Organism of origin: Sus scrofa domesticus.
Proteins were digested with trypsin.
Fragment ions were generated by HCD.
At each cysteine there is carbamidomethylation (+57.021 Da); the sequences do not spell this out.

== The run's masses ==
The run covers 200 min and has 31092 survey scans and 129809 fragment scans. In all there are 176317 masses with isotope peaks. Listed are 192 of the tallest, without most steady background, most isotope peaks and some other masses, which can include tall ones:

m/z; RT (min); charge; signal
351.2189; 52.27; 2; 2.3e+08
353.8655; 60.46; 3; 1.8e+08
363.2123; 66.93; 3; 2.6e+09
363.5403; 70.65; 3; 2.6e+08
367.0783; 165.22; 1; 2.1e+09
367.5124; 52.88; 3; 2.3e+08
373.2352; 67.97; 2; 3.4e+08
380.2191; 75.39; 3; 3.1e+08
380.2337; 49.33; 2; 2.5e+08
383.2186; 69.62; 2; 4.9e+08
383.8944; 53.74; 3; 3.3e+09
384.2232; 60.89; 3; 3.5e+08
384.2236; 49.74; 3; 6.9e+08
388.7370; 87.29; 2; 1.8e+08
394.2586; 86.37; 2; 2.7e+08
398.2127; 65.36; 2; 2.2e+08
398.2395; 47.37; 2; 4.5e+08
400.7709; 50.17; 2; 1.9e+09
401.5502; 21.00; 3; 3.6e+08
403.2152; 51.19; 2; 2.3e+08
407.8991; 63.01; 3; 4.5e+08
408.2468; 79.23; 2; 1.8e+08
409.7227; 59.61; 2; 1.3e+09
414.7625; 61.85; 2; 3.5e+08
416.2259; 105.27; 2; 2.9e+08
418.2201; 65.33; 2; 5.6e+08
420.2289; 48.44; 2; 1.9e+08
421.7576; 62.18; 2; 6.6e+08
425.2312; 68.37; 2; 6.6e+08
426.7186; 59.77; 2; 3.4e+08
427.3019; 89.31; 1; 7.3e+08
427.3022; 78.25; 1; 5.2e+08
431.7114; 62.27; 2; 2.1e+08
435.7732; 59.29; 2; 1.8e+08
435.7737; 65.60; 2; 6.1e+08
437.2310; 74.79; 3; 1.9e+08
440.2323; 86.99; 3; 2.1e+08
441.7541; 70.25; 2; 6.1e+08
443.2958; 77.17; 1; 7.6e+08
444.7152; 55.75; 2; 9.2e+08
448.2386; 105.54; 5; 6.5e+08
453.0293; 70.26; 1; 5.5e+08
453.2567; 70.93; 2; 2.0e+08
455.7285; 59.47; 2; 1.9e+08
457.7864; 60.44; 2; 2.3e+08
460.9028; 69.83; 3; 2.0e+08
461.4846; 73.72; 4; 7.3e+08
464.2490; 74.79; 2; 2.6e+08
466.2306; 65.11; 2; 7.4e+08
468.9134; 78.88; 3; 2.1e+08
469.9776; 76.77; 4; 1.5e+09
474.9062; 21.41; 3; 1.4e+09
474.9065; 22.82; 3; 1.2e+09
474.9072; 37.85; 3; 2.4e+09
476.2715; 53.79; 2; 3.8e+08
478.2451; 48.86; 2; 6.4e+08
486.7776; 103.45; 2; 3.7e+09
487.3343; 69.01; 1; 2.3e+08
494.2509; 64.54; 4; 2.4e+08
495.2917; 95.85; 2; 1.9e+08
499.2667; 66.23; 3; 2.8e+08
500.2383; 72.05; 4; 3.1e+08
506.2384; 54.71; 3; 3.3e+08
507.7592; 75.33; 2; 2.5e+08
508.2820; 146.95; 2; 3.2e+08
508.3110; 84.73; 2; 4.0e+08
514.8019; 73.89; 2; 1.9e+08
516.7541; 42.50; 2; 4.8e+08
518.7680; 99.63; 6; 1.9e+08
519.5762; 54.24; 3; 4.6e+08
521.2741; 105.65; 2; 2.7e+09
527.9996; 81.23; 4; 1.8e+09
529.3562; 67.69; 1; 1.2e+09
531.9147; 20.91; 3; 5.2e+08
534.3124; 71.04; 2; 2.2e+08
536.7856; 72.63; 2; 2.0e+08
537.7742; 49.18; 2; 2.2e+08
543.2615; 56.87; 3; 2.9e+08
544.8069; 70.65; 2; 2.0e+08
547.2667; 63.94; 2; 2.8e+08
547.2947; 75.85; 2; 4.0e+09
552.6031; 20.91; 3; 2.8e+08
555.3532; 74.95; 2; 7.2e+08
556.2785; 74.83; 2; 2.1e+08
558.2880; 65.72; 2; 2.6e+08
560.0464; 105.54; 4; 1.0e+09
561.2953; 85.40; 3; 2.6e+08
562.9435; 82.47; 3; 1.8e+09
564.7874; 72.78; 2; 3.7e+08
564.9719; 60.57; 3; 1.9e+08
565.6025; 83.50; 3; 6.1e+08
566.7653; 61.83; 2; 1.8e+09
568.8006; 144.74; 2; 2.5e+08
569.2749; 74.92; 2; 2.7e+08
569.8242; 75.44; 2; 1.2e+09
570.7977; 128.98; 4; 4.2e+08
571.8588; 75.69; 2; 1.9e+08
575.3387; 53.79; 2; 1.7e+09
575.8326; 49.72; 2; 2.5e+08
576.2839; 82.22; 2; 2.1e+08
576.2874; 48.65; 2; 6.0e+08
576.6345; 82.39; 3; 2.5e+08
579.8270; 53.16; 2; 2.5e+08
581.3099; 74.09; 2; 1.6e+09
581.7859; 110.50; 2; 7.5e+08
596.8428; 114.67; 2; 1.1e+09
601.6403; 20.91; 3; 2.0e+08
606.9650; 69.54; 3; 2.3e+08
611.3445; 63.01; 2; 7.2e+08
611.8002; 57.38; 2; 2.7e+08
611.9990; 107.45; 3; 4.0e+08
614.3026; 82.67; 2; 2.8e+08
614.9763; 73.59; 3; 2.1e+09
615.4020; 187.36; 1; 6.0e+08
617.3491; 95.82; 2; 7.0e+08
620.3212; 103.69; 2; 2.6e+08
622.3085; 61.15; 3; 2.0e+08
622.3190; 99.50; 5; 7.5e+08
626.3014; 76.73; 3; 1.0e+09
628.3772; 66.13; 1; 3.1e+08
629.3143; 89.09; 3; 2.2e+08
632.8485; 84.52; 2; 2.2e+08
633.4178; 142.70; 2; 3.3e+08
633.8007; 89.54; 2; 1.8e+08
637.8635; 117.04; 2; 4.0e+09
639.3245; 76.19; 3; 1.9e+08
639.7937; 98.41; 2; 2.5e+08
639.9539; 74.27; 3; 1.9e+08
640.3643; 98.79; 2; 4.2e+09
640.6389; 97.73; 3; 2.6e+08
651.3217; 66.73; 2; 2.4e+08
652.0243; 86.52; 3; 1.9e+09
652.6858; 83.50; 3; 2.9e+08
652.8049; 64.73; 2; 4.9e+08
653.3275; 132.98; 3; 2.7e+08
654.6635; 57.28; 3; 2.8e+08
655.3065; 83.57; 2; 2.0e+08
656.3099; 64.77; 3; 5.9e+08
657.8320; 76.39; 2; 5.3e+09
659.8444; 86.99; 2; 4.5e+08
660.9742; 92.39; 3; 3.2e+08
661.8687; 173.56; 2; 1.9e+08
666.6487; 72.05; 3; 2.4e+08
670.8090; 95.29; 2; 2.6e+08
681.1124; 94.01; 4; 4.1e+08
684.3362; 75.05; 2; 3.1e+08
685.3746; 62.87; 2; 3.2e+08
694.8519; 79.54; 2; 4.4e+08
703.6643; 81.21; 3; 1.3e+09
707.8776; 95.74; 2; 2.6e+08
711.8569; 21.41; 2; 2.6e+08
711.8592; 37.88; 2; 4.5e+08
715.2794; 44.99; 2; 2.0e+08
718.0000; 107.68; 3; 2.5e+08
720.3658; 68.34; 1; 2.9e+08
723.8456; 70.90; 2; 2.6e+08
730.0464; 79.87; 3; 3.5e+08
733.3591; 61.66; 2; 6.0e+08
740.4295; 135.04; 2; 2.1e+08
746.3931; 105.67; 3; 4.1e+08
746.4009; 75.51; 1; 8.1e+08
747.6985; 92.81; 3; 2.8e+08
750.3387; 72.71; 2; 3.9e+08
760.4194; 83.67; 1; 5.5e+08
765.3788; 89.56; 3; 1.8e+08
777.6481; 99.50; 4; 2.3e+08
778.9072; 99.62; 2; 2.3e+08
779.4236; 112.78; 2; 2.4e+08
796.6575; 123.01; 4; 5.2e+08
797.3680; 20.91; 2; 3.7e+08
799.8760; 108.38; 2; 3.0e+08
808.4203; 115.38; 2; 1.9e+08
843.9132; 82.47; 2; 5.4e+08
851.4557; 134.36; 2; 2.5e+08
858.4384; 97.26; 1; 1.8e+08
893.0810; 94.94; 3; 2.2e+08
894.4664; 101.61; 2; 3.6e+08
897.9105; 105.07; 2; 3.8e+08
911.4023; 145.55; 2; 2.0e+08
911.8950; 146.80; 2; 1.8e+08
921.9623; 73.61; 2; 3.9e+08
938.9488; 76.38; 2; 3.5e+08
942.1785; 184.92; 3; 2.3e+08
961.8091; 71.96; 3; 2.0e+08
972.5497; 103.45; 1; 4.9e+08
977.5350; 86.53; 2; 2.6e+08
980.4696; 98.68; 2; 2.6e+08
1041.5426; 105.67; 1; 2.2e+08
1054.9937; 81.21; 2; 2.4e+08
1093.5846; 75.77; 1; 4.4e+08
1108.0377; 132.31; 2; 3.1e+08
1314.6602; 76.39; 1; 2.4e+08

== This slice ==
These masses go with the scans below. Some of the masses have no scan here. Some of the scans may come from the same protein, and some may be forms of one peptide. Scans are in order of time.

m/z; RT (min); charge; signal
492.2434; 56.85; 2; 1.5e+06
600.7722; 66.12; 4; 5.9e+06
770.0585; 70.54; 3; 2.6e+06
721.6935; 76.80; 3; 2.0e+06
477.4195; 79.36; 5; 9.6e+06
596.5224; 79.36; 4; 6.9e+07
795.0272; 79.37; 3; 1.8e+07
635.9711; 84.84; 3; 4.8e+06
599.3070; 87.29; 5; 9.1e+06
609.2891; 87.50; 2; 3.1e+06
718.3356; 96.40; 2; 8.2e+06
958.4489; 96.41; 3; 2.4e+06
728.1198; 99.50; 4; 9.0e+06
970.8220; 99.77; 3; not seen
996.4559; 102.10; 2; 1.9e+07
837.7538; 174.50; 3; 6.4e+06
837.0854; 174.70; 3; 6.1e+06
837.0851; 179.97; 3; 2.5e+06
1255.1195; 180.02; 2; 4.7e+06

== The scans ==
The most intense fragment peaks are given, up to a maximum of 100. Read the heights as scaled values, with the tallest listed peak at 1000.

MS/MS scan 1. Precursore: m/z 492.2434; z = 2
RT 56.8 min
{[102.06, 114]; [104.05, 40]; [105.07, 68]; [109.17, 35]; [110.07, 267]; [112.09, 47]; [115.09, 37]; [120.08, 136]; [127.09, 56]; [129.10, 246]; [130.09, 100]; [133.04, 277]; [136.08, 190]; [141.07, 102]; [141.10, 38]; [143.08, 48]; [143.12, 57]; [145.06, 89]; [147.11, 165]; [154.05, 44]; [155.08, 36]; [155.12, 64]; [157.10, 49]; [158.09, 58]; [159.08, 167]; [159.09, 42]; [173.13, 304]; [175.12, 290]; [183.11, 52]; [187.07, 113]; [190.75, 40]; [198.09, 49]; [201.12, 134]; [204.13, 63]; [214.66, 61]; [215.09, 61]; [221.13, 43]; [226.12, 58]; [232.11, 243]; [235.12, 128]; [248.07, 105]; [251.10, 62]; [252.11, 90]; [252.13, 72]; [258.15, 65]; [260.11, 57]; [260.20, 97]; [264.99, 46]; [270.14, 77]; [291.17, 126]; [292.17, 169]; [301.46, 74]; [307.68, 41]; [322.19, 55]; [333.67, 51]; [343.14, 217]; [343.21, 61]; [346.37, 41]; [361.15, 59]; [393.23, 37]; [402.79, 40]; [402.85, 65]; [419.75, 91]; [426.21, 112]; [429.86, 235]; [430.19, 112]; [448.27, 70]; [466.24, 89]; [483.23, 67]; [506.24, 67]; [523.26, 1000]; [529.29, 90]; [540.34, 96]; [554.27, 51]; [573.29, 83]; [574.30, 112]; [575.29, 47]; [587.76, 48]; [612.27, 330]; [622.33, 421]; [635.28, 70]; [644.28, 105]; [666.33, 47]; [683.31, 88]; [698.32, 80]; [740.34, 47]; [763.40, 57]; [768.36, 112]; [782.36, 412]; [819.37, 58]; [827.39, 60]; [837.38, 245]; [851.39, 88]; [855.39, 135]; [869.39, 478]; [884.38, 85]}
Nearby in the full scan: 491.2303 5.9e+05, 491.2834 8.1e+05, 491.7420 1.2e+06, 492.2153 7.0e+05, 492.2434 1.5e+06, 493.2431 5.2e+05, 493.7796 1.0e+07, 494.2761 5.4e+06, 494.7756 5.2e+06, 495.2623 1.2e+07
What each peak is: y5 = 523.26, y8 = 869.39, y6 = 622.33, y7 = 782.36, a2 = 173.13, y1 = 175.12, imm C(cam) = 133.04, b3-H2O = 343.14, imm F = 120.08, b2 = 201.12, y4 = 466.24, y8-H2O = 851.39, y5-NH3 = 506.24, parent-NH3²⁺ = 483.23, b3 = 361.15, y1-NH3 = 158.09, y2 = 322.19, b2-H2O = 183.11, imm R-NH3 = 112.09
Possible identities:
  LSCVGSGFR with an M+1 precursor (prob. 99%)
Source protein: a variant or close relative of IgG heavy chain (IGHG, L8B0W0)

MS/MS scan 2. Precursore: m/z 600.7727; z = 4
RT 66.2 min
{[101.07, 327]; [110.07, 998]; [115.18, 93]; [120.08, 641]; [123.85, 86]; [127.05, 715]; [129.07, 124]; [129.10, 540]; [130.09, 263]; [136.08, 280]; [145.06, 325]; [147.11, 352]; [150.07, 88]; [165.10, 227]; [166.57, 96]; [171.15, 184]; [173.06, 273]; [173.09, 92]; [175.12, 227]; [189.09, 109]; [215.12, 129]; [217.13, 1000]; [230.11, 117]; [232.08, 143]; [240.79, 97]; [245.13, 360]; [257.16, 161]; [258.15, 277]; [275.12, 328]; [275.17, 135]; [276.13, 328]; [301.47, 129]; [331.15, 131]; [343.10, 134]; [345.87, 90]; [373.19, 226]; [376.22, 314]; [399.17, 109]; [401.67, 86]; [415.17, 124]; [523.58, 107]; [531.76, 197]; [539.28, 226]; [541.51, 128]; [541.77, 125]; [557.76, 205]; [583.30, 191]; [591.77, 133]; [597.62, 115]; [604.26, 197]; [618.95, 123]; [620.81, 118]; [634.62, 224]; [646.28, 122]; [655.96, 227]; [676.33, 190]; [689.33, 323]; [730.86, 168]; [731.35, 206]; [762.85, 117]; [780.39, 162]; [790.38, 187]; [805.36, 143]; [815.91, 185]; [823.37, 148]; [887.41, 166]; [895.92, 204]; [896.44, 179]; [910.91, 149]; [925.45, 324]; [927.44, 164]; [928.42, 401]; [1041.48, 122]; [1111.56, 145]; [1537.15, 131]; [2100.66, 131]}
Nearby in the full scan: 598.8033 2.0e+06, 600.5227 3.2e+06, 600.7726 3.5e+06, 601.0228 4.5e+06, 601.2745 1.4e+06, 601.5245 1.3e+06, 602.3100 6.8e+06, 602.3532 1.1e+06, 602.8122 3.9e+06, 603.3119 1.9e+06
What each peak is: imm H = 110.07, imm F = 120.08, y1-H2O = 129.10, y1 = 147.11, imm Q = 101.07, a2 = 145.06, y11²⁺ = 689.33, y3 = 376.22, imm Y = 136.08, y2-NH3 = 258.15, b2 = 173.06, y1-NH3 = 130.09, y4 = 539.28, int PFQ = 373.19, y12-CH4SO²⁺ isotope = 731.35, int PFQCA = 604.26, y5 = 676.33, y6 = 790.38, y12-CH4SO²⁺ = 730.86, y7 = 927.44, y2-H2O = 257.16, y9 = 1111.56, b14²⁺ = 805.36, y2 = 275.17, int NHY = 415.17, y15³⁺ = 618.95, y10²⁺ = 620.81, y12²⁺ = 762.85
Possible identities:
  GDPFQCAVM[Oxidation]HEALHNHYTQK with an M+1 precursor (prob. 95%)
Source protein: a variant or close relative of IgG heavy chain (IGHG, L8B0W0)

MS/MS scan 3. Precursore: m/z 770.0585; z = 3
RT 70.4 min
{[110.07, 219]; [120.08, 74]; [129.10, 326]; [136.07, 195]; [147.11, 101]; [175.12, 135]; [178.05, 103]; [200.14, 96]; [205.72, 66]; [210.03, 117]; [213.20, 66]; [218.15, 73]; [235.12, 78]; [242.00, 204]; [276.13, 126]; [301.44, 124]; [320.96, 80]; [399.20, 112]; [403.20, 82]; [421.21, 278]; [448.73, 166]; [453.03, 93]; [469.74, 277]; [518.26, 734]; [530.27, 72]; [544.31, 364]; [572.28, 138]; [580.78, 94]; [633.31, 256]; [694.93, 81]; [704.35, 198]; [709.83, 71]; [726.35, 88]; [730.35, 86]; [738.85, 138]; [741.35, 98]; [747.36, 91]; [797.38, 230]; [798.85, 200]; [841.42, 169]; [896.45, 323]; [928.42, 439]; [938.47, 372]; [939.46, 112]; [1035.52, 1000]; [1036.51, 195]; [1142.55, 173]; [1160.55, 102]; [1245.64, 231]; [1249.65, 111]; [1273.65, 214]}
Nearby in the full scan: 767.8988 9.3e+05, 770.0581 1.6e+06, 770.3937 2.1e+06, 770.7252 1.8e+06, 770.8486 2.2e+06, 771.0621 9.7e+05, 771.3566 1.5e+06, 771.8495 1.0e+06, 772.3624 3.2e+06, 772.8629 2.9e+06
What each peak is: y9 = 1035.52, y9²⁺ = 518.26, y8 = 938.47, b8 = 896.45, y7²⁺ = 421.21, y8²⁺ = 469.74, y5 = 633.31, b7 = 797.38, imm H = 110.07, b11 = 1273.65, y6 = 704.35, imm Y = 136.07, b10-H2O = 1142.55, y7 = 841.42, b8²⁺ = 448.73, b5 = 572.28, y1 = 175.12, b7²⁺ = 399.20, y11 = 1249.65, b10 = 1160.55, b10²⁺ = 580.78, int PH = 235.12, b9²⁺ = 530.27
Possible identities:
  GQTREPQVYTLPPHAEELSR (prob. 99%)
Source protein: a variant or close relative of IgG heavy chain (IGHG, L8B0W0)

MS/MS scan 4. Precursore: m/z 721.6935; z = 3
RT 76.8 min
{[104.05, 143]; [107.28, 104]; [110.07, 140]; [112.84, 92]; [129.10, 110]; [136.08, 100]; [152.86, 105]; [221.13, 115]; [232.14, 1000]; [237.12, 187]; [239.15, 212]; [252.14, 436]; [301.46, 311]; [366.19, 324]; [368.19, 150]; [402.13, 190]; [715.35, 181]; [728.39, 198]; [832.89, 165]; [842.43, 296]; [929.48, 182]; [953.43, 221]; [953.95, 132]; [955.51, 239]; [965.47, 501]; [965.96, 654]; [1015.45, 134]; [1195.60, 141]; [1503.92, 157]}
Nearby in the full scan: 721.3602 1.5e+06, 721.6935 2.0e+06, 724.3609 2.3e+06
What each peak is: y2 = 232.14, b17²⁺ isotope = 965.96, b17²⁺ = 965.47, y4²⁺ = 252.14, y6²⁺ = 366.19, b7 = 842.43, b8 = 955.51, y17²⁺ = 953.43, b2-NH3 = 239.15, b6 = 728.39, parent-NH3³⁺ = 715.35, b3-NH3 = 368.19, imm M = 104.05
Possible identities:
  VREITENLMATGDLDRDGR with an M+2 precursor (prob. 90%)
Source protein: Lymphocyte cytosolic protein 1 (A0A8D1UI38)

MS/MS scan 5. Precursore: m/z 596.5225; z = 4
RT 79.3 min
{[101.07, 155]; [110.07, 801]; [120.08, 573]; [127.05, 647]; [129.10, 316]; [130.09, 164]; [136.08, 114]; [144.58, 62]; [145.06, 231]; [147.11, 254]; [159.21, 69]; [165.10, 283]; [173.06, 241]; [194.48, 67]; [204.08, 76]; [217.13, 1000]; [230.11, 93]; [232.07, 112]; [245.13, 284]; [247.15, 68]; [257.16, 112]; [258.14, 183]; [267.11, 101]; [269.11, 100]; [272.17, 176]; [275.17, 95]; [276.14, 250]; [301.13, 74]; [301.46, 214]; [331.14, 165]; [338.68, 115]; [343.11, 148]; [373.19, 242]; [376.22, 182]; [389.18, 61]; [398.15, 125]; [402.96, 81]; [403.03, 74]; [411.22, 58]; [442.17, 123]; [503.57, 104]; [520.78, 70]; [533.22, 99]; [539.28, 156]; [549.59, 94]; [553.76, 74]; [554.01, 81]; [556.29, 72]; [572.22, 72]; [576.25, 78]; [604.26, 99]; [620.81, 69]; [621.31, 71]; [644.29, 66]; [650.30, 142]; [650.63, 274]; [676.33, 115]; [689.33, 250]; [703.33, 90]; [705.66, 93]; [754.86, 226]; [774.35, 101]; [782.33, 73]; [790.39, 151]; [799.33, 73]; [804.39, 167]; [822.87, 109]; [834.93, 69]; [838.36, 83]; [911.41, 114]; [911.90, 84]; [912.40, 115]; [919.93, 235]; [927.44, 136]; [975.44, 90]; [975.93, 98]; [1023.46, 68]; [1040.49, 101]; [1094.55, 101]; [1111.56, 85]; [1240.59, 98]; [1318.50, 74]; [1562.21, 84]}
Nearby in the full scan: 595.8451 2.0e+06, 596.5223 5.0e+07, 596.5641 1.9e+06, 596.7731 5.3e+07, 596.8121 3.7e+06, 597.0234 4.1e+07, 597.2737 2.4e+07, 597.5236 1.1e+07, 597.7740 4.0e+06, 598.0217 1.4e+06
What each peak is: imm H = 110.07, imm F = 120.08, y1-H2O = 129.10, y1 = 147.11, y11²⁺ = 689.33, int PFQ = 373.19, b2 = 173.06, y15²⁺ = 919.93, a2 = 145.06, y12²⁺ = 754.86, y2-NH3 = 258.14, y3 = 376.22, y13²⁺ = 804.39, int CAV = 331.14, y1-NH3 = 130.09, y4 = 539.28, imm Q = 101.07, y6 = 790.39, y7 = 927.44, int MHE = 398.15, y5 = 676.33, y5²⁺ = 338.68, y15-NH3²⁺ = 911.41, imm Y = 136.08, y2-H2O = 257.16, y12³⁺ = 503.57, y9-NH3 = 1094.55, int PFQC = 533.22, y10 = 1240.59, y2 = 275.17, y16-NH3²⁺ = 975.44, y9 = 1111.56, y9²⁺ = 556.29, y10²⁺ isotope = 621.31, y8²⁺ = 520.78, y10²⁺ = 620.81
Possible identities:
  GDPFQCAVMHEALHNHYTQK (prob. 99%)
Source protein: a variant or close relative of IgG heavy chain (IGHG, L8B0W0)

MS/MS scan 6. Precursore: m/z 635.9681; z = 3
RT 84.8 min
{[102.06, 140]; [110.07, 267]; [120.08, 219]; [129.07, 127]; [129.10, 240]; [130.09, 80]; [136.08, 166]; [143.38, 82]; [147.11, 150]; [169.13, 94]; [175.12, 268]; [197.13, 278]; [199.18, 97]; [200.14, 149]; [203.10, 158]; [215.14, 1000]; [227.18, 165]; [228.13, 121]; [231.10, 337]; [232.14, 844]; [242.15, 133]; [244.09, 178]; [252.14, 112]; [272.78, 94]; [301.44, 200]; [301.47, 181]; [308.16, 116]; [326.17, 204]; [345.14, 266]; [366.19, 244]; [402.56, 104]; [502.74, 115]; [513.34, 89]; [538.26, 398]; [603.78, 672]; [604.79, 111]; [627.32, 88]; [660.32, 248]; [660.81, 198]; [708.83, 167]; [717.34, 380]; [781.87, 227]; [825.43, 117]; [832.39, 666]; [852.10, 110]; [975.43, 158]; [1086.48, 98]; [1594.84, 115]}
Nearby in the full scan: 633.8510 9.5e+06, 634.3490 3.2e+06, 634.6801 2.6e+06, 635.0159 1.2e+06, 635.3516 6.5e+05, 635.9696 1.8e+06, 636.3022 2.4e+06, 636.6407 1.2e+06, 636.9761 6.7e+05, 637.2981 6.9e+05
What each peak is: a2 = 215.14, y2 = 232.14, y11²⁺ = 603.78, y15²⁺ = 832.39, y10²⁺ = 538.26, y13²⁺ = 717.34, int TE = 231.10, y1 = 175.12, int TEN = 345.14, y12²⁺ = 660.32, y6²⁺ = 366.19, y14²⁺ = 781.87, b3-H2O = 326.17, int EN = 244.09, y13-NH3²⁺ = 708.83, int TE-CO = 203.10, int NL-CO = 200.14, a1 = 102.06, int NL = 228.13, y9²⁺ = 502.74, y4²⁺ = 252.14
Possible identities:
  EITENLMATGDLDRDGR (prob. 99%)
Source protein: Lymphocyte cytosolic protein 1 (A0A8D1UI38)

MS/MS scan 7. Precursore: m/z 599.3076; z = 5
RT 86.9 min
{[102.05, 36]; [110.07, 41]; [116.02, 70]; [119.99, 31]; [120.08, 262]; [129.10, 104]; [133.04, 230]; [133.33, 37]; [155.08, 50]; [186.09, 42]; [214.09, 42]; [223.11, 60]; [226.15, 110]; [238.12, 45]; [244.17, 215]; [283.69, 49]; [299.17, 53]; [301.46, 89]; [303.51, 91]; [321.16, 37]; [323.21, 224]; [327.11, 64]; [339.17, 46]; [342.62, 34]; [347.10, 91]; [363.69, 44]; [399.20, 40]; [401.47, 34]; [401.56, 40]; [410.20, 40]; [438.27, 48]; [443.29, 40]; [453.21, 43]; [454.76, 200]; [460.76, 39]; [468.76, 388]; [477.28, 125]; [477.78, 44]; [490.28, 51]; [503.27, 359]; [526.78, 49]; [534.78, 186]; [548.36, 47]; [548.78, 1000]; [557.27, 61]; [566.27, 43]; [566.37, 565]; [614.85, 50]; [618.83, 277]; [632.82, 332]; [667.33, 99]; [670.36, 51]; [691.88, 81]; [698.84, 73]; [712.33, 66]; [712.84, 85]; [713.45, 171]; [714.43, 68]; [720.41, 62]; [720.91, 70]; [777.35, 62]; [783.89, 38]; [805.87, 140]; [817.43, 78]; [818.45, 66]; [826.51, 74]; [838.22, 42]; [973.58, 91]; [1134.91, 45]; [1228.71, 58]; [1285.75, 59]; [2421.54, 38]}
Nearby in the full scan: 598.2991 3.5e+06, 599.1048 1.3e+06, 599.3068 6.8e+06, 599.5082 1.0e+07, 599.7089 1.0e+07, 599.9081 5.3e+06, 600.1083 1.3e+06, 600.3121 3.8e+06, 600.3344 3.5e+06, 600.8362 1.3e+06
What each peak is: b9²⁺ = 548.78, y5 = 566.37, b8²⁺ = 468.76, b11²⁺ = 632.82, b2-NH3²⁺ = 120.08, imm C(cam) = 133.04, int PPK = 323.21, y2 = 244.17, y6 = 713.45, b14²⁺ = 805.87, y2-H2O = 226.15, y1-H2O = 129.10, int CEG = 347.10, y8 = 973.58, b12²⁺ = 712.84, y13²⁺ = 691.88, y7 = 826.51, y14²⁺ isotope = 720.91, y14²⁺ = 720.41, b13²⁺ = 777.35, int PGPSAF = 557.27, y12 = 1285.75, y11 = 1228.71, y11²⁺ = 614.85, int GP = 155.08, y5²⁺ = 283.69, int PGPS = 339.17, b6²⁺ = 363.69, imm E = 102.05
Possible identities:
  RVGRPCPICPACEGPGPSAFIFPPKPK (prob. 99%)
Source protein: a variant or close relative of IgG heavy chain (IGHG, L8B0W0)

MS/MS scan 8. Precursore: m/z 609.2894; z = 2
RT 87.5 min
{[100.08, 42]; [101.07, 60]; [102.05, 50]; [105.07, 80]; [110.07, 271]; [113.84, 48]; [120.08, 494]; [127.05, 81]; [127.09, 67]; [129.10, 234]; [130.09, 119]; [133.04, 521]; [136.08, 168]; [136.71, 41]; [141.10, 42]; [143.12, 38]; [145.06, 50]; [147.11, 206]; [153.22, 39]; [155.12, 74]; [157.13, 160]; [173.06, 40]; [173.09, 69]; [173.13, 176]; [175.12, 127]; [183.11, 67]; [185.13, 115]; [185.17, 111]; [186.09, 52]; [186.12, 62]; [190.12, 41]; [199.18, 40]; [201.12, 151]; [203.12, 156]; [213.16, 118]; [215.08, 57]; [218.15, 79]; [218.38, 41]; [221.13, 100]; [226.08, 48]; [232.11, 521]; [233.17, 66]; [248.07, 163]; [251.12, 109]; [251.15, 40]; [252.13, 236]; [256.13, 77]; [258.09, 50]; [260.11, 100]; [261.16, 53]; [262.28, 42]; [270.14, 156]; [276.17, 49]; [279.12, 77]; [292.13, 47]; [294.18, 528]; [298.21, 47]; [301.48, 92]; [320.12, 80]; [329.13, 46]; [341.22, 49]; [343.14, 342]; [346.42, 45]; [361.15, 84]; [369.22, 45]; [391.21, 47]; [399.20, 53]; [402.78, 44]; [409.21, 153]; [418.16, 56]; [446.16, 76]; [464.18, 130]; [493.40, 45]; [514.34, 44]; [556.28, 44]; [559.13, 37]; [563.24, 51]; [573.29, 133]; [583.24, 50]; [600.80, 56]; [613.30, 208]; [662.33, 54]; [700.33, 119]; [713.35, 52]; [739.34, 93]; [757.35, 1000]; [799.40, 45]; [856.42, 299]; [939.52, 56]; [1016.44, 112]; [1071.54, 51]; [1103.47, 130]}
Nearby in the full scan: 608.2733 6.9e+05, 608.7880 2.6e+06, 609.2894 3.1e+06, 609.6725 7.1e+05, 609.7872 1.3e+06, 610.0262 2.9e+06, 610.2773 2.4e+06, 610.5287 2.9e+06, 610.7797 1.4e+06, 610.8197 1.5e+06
What each peak is: y7 = 757.35, y2 = 294.18, imm C(cam) = 133.04, imm F = 120.08, b3-H2O = 343.14, y8 = 856.42, y1-H2O = 129.10, y5 = 613.30, y1 = 147.11, a2 = 173.13, y3 = 409.21, b2 = 201.12, y10 = 1103.47, y6 = 700.33, y1-NH3 = 130.09, y9 = 1016.44, y7-H2O = 739.34, b3 = 361.15, int GFD = 320.12, b2-H2O = 183.11, y2-H2O = 276.17, int SGF = 292.13, y4 = 556.28
Possible identities:
  LSCVGSGFDFK with an M+1 precursor (prob. 99%)
Source protein: a variant or close relative of IgG heavy chain (IGHG, L8B0W0)

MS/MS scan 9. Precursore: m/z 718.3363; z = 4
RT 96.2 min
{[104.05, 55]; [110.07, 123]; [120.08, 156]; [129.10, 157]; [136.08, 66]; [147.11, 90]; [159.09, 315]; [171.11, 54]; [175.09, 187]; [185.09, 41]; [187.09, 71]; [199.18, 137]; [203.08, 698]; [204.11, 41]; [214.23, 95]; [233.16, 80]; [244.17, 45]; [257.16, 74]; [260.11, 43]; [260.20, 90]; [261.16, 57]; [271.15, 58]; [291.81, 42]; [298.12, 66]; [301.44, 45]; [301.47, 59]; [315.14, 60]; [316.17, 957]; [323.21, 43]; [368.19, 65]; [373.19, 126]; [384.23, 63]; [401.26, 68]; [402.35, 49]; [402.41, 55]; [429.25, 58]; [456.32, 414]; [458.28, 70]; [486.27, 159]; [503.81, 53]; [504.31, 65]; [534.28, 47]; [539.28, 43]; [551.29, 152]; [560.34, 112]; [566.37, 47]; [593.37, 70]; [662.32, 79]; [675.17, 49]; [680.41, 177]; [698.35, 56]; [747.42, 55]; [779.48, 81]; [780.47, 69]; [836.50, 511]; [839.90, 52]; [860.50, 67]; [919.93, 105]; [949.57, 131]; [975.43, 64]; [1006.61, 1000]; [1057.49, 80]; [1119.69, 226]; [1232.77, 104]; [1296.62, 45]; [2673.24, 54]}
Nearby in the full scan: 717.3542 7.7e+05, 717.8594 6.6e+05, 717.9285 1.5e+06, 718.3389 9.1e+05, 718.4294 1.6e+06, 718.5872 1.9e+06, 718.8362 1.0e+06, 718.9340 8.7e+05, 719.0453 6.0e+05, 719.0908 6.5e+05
What each peak is: imm W = 159.09, y1-H2O = 129.10, imm F = 120.08, imm H = 110.07, y15²⁺ = 919.93, y1 = 147.11, y17²⁺ = 1057.49, y2-H2O = 257.16, imm Y = 136.08, y16-NH3²⁺ = 975.43, imm M = 104.05, y14²⁺ = 839.90, y4 = 539.28
Possible identities:
  ASWQGGGIFQCAVMHEALHNHYTQK (prob. 45%)
  WQRGDLFQCAVMHEALHNHYTQK with an M+1 precursor (prob. 10%)
Source protein: a variant or close relative of IgG heavy chain (IGHG, L8B0W0), if the peptide is right

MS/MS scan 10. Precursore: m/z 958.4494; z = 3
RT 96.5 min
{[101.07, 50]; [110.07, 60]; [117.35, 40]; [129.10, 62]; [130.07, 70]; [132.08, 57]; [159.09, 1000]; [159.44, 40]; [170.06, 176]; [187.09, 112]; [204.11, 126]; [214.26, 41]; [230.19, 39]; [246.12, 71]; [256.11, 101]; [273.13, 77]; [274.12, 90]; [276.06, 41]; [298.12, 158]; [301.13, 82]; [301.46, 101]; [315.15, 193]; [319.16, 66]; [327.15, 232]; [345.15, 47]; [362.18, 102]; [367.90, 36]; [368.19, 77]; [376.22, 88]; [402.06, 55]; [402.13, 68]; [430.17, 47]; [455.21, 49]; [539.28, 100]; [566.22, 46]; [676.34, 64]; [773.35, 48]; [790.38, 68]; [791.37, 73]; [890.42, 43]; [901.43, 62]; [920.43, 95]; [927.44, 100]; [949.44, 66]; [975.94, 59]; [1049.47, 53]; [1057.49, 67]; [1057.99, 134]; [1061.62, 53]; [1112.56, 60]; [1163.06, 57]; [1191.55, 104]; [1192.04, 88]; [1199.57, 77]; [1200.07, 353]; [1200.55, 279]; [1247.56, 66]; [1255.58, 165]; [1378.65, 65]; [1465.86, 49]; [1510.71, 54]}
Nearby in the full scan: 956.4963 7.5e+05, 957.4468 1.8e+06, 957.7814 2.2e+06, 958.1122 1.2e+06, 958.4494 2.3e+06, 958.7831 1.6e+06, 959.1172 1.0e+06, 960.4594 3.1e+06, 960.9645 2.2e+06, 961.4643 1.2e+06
What each peak is: imm W = 159.09, y21²⁺ isotope = 1200.07, b3-H2O = 327.15, y17²⁺ isotope = 1057.99, y7 = 927.44, y4 = 539.28, y3 = 376.22, y21²⁺ = 1199.57, y6 = 790.38, y17²⁺ = 1057.49, y5 = 676.34, y1-H2O = 129.10, imm H = 110.07, imm Q = 101.07, b4-H2O = 455.21, y6-NH3 = 773.35, b3 = 345.15
Possible identities:
  ASWQGGGIFQCAVMHEALHNHYTQK with an M+3 precursor (prob. 65%)
  ASWQGGGIFQCAVMHEALHN[Deamidated]HYTQK with an M+2 precursor (prob. 20%)
Source protein: a variant or close relative of IgG heavy chain (IGHG, L8B0W0)

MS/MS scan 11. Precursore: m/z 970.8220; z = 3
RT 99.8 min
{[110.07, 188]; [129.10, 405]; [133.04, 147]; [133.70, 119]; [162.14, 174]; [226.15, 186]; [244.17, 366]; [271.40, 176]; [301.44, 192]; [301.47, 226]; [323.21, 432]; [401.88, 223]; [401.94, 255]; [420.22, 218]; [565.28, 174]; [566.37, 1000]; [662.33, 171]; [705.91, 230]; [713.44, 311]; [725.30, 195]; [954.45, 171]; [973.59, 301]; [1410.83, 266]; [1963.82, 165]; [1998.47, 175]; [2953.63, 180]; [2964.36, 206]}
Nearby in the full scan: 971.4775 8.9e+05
What each peak is: y5 = 566.37, int KPP = 323.21, y1-H2O = 129.10, y2 = 244.17, y6 = 713.44, y8 = 973.59, y13 = 1410.83, y13²⁺ = 705.91, y2-H2O = 226.15, int PPCPI = 565.28, b8 = 954.45, imm C(cam) = 133.04
Possible identities:
  TKPPCPICPACESPGPSVFIFPPKPK with an M+2 precursor (prob. 60%)
Source protein: a variant or close relative of IgG heavy chain (IGHG, L8B0W0), if the peptide is right

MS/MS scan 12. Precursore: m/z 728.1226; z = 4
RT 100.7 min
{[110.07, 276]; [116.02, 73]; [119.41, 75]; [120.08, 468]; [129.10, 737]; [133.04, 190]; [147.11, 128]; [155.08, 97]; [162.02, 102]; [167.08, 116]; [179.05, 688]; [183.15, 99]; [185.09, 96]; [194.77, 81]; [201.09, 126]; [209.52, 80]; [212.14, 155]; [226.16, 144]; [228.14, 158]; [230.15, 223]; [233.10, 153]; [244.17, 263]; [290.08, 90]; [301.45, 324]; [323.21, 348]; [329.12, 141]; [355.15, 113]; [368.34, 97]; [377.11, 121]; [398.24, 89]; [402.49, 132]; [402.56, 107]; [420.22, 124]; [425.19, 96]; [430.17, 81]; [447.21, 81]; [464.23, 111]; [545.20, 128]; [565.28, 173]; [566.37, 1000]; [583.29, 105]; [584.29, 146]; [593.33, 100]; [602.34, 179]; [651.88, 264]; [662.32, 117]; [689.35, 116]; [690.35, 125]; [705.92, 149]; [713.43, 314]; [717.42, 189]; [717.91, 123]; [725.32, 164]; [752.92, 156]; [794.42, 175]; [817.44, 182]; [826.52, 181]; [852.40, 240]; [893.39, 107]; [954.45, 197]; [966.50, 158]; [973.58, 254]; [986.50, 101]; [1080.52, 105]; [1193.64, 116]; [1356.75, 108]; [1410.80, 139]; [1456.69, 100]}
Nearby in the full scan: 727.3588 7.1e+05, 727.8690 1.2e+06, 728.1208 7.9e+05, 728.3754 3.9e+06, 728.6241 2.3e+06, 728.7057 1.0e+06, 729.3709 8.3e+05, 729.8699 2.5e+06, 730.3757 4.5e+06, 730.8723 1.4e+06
What each peak is: y5 = 566.37, y1-H2O = 129.10, imm F = 120.08, int KPP = 323.21, y6 = 713.43, y2 = 244.17, y8 = 973.58, b2 = 230.15, b8 = 954.45, imm C(cam) = 133.04, y7 = 826.52, b7 = 794.42, int PPCPI = 565.28, b2-H2O = 212.14, y13²⁺ = 705.92, b5 = 584.29, y2-H2O = 226.16, int CPA = 329.12, y13 = 1410.80, int PACES = 545.20, y1 = 147.11, int CES = 377.11, int PPC = 355.15
Possible identities:
  TKPPCPICPACESPGPSVFIFPPKPK with an M+1 precursor (prob. 90%)
Source protein: a variant or close relative of IgG heavy chain (IGHG, L8B0W0)

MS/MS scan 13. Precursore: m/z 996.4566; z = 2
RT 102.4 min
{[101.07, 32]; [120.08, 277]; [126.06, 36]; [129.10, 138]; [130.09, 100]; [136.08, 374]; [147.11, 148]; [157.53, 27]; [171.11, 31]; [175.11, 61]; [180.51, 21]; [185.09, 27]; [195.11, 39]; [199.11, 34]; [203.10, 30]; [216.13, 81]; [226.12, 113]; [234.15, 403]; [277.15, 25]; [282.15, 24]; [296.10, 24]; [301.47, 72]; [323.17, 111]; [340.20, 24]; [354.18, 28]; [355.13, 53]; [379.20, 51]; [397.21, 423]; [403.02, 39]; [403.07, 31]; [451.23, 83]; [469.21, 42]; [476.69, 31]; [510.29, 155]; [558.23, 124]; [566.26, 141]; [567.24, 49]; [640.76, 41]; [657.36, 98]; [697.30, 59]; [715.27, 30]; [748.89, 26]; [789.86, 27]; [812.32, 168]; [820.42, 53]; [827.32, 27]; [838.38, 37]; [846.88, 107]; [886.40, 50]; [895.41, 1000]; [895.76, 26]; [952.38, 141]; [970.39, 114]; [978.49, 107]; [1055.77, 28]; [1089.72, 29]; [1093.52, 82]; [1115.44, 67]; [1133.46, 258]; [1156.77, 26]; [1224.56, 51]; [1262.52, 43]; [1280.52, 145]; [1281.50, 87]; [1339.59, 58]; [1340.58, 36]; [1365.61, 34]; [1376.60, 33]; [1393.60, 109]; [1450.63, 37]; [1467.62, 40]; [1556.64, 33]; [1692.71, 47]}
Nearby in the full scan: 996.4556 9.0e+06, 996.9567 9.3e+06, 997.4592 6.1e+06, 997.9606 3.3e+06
What each peak is: y15²⁺ = 895.41, b4 = 397.21, y2 = 234.15, imm Y = 136.08, imm F = 120.08, y4 = 510.29, y1 = 147.11, int PPQQD = 566.26, y1-H2O = 129.10, int PQ = 226.12, int PPQ = 323.17, y14²⁺ = 846.88, y8 = 978.49, y1-NH3 = 130.09, y5 = 657.36, int PPQQ = 451.23, y9 = 1093.52, y2-H2O = 216.13, a2 = 175.11, int PPQQDM = 697.30, y11 = 1339.59, y6 = 820.42, y10 = 1224.56, b4-H2O = 379.20, y15-H2O²⁺ = 886.40, int PQQD = 469.21, y12 = 1467.62, int PP = 195.11, y14-NH3²⁺ = 838.38, y12-NH3 = 1450.63, int TP = 199.11, imm Q = 101.07, int TP-CO = 171.11, b2 = 203.10, int PQQ = 354.18, y13-NH3²⁺ = 789.86, b2-H2O = 185.09, int LY = 277.15, b3-H2O = 282.15
Possible identities:
  TTPPQQDMDGTYFLYSK (prob. 99%)
Source protein: a variant or close relative of IgG heavy chain (IGHG, L8B0W0)

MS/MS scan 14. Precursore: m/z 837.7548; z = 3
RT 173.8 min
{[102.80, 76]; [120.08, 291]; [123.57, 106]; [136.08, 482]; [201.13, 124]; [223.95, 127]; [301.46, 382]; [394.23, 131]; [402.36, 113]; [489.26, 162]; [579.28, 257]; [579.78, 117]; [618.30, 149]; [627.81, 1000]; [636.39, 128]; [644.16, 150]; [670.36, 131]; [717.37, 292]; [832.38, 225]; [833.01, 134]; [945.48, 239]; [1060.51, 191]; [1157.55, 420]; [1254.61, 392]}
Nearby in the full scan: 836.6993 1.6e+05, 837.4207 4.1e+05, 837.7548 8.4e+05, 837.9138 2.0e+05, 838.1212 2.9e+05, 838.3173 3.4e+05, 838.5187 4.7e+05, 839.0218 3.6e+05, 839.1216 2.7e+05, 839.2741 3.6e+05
What each peak is: y10²⁺ = 627.81, imm Y = 136.08, y9 = 1157.55, y10 = 1254.61, y5 = 717.37, imm F = 120.08, y9²⁺ = 579.28, y7 = 945.48, y6 = 832.38, y8 = 1060.51, y3 = 489.26, y4 = 618.30, b6-H2O = 670.36, b2 = 201.13
Possible identities:
  VTLTCLVTGFYPPDIDVEWQR with an M+2 precursor (prob. 70%)
  LSVTCLITGFYPPDIDVEWQR with an M+2 precursor (prob. 20%)
Source protein: IgG heavy chain (IGHG, L8B0W0), if the peptide is right

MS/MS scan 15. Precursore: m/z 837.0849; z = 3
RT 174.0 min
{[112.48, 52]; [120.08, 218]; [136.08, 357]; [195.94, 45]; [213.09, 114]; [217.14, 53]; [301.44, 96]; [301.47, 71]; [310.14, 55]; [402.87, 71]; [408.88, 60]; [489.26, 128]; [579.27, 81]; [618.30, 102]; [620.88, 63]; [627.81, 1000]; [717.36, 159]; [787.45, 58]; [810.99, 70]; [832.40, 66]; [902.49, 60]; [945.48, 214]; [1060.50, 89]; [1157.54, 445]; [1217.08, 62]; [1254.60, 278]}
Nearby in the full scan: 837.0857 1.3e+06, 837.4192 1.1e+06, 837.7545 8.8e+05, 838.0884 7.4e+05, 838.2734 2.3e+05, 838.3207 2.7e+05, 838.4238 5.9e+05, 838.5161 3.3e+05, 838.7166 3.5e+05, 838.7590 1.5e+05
What each peak is: y10²⁺ = 627.81, y9 = 1157.54, imm Y = 136.08, y10 = 1254.60, imm F = 120.08, y7 = 945.48, y5 = 717.36, y3 = 489.26, int PD = 213.09, y4 = 618.30, y8 = 1060.50, y9²⁺ = 579.27, y6 = 832.40, int PPD = 310.14
Possible identities:
  LSVTCLITGFYPPDIDVEWQR (prob. 45%)
  VTLTCLVTGFYPPDIDVEWQR (prob. 45%)
Source protein: a variant or close relative of IgG heavy chain (IGHG, L8B0W0), if the peptide is right

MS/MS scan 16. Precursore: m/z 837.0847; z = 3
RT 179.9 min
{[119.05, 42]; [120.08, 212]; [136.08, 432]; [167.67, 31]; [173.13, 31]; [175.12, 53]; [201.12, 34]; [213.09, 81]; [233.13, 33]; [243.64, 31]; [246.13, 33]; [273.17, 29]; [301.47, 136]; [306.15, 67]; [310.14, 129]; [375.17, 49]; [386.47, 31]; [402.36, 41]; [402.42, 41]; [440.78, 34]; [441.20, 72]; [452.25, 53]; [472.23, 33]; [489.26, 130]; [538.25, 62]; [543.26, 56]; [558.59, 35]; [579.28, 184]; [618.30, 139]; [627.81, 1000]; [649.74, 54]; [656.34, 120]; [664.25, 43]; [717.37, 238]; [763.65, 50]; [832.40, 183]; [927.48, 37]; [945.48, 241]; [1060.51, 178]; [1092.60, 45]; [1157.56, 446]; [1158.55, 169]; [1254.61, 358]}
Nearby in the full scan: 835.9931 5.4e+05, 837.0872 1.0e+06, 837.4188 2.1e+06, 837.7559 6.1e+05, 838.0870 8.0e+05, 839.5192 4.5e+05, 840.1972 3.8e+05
What each peak is: y10²⁺ = 627.81, y9 = 1157.56, imm Y = 136.08, y10 = 1254.61, y7 = 945.48, y5 = 717.37, imm F = 120.08, y9²⁺ = 579.28, y6 = 832.40, y8 = 1060.51, y4 = 618.30, y3 = 489.26, int PPD = 310.14, b6-H2O = 656.34, int PD = 213.09, int PDID = 441.20, int TGF = 306.15, int PPDID = 538.25, b5-H2O = 543.26, y1 = 175.12, int TCL = 375.17, b9-H2O = 927.48, b2 = 201.12, y3-NH3 = 472.23, a2 = 173.13
Possible identities:
  LSVTCLITGFYPPDIDVEWQR (prob. 90%)
Source protein: a variant or close relative of IgG heavy chain (IGHG, L8B0W0)

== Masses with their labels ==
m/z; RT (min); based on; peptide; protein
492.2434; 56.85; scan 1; LSCVGSGFR with an M+1 precursor; a variant or close relative of IGHG
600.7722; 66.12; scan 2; GDPFQCAVM[Oxidation]HEALHNHYTQK with an M+1 precursor; a variant or close relative of IGHG
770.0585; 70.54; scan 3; GQTREPQVYTLPPHAEELSR; a variant or close relative of IGHG
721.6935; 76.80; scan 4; VREITENLMATGDLDRDGR with an M+2 precursor; Lymphocyte cytosolic protein 1 (A0A8D1UI38)
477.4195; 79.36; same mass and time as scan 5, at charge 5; GDPFQCAVMHEALHNHYTQK; a variant or close relative of IGHG
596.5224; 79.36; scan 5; GDPFQCAVMHEALHNHYTQK; a variant or close relative of IGHG
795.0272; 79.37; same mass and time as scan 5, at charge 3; GDPFQCAVMHEALHNHYTQK; a variant or close relative of IGHG
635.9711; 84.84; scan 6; EITENLMATGDLDRDGR; Lymphocyte cytosolic protein 1 (A0A8D1UI38)
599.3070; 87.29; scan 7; RVGRPCPICPACEGPGPSAFIFPPKPK; a variant or close relative of IGHG
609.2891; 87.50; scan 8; LSCVGSGFDFK with an M+1 precursor; a variant or close relative of IGHG
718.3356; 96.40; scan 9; ASWQGGGIFQCAVMHEALHNHYTQK (only a guess); a variant or close relative of IGHG, if the peptide is right
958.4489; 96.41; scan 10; ASWQGGGIFQCAVMHEALHNHYTQK with an M+3 precursor (uncertain); a variant or close relative of IGHG
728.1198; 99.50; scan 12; TKPPCPICPACESPGPSVFIFPPKPK with an M+1 precursor; a variant or close relative of IGHG
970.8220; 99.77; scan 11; TKPPCPICPACESPGPSVFIFPPKPK with an M+2 precursor (uncertain); a variant or close relative of IGHG, if the peptide is right
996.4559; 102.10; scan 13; TTPPQQDMDGTYFLYSK; a variant or close relative of IGHG
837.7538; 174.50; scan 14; VTLTCLVTGFYPPDIDVEWQR with an M+2 precursor (uncertain); IGHG, if the peptide is right
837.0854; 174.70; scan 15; LSVTCLITGFYPPDIDVEWQR (only a guess); a variant or close relative of IGHG, if the peptide is right
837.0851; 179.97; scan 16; LSVTCLITGFYPPDIDVEWQR; a variant or close relative of IGHG
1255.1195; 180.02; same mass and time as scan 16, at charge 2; LSVTCLITGFYPPDIDVEWQR; a variant or close relative of IGHG

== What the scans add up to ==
- Scans 1, 2, 3, 5, 7, 8, 10, 12, 13 and 16: 9 peptides of IgG heavy chain (IGHG, L8B0W0) or of its close relatives. Scans 9, 11, 14 and 15 may belong here too.
- Scans 4 and 6: 2 peptides of Lymphocyte cytosolic protein 1 (A0A8D1UI38). These scans cover residues 50-68 of its 642 residues.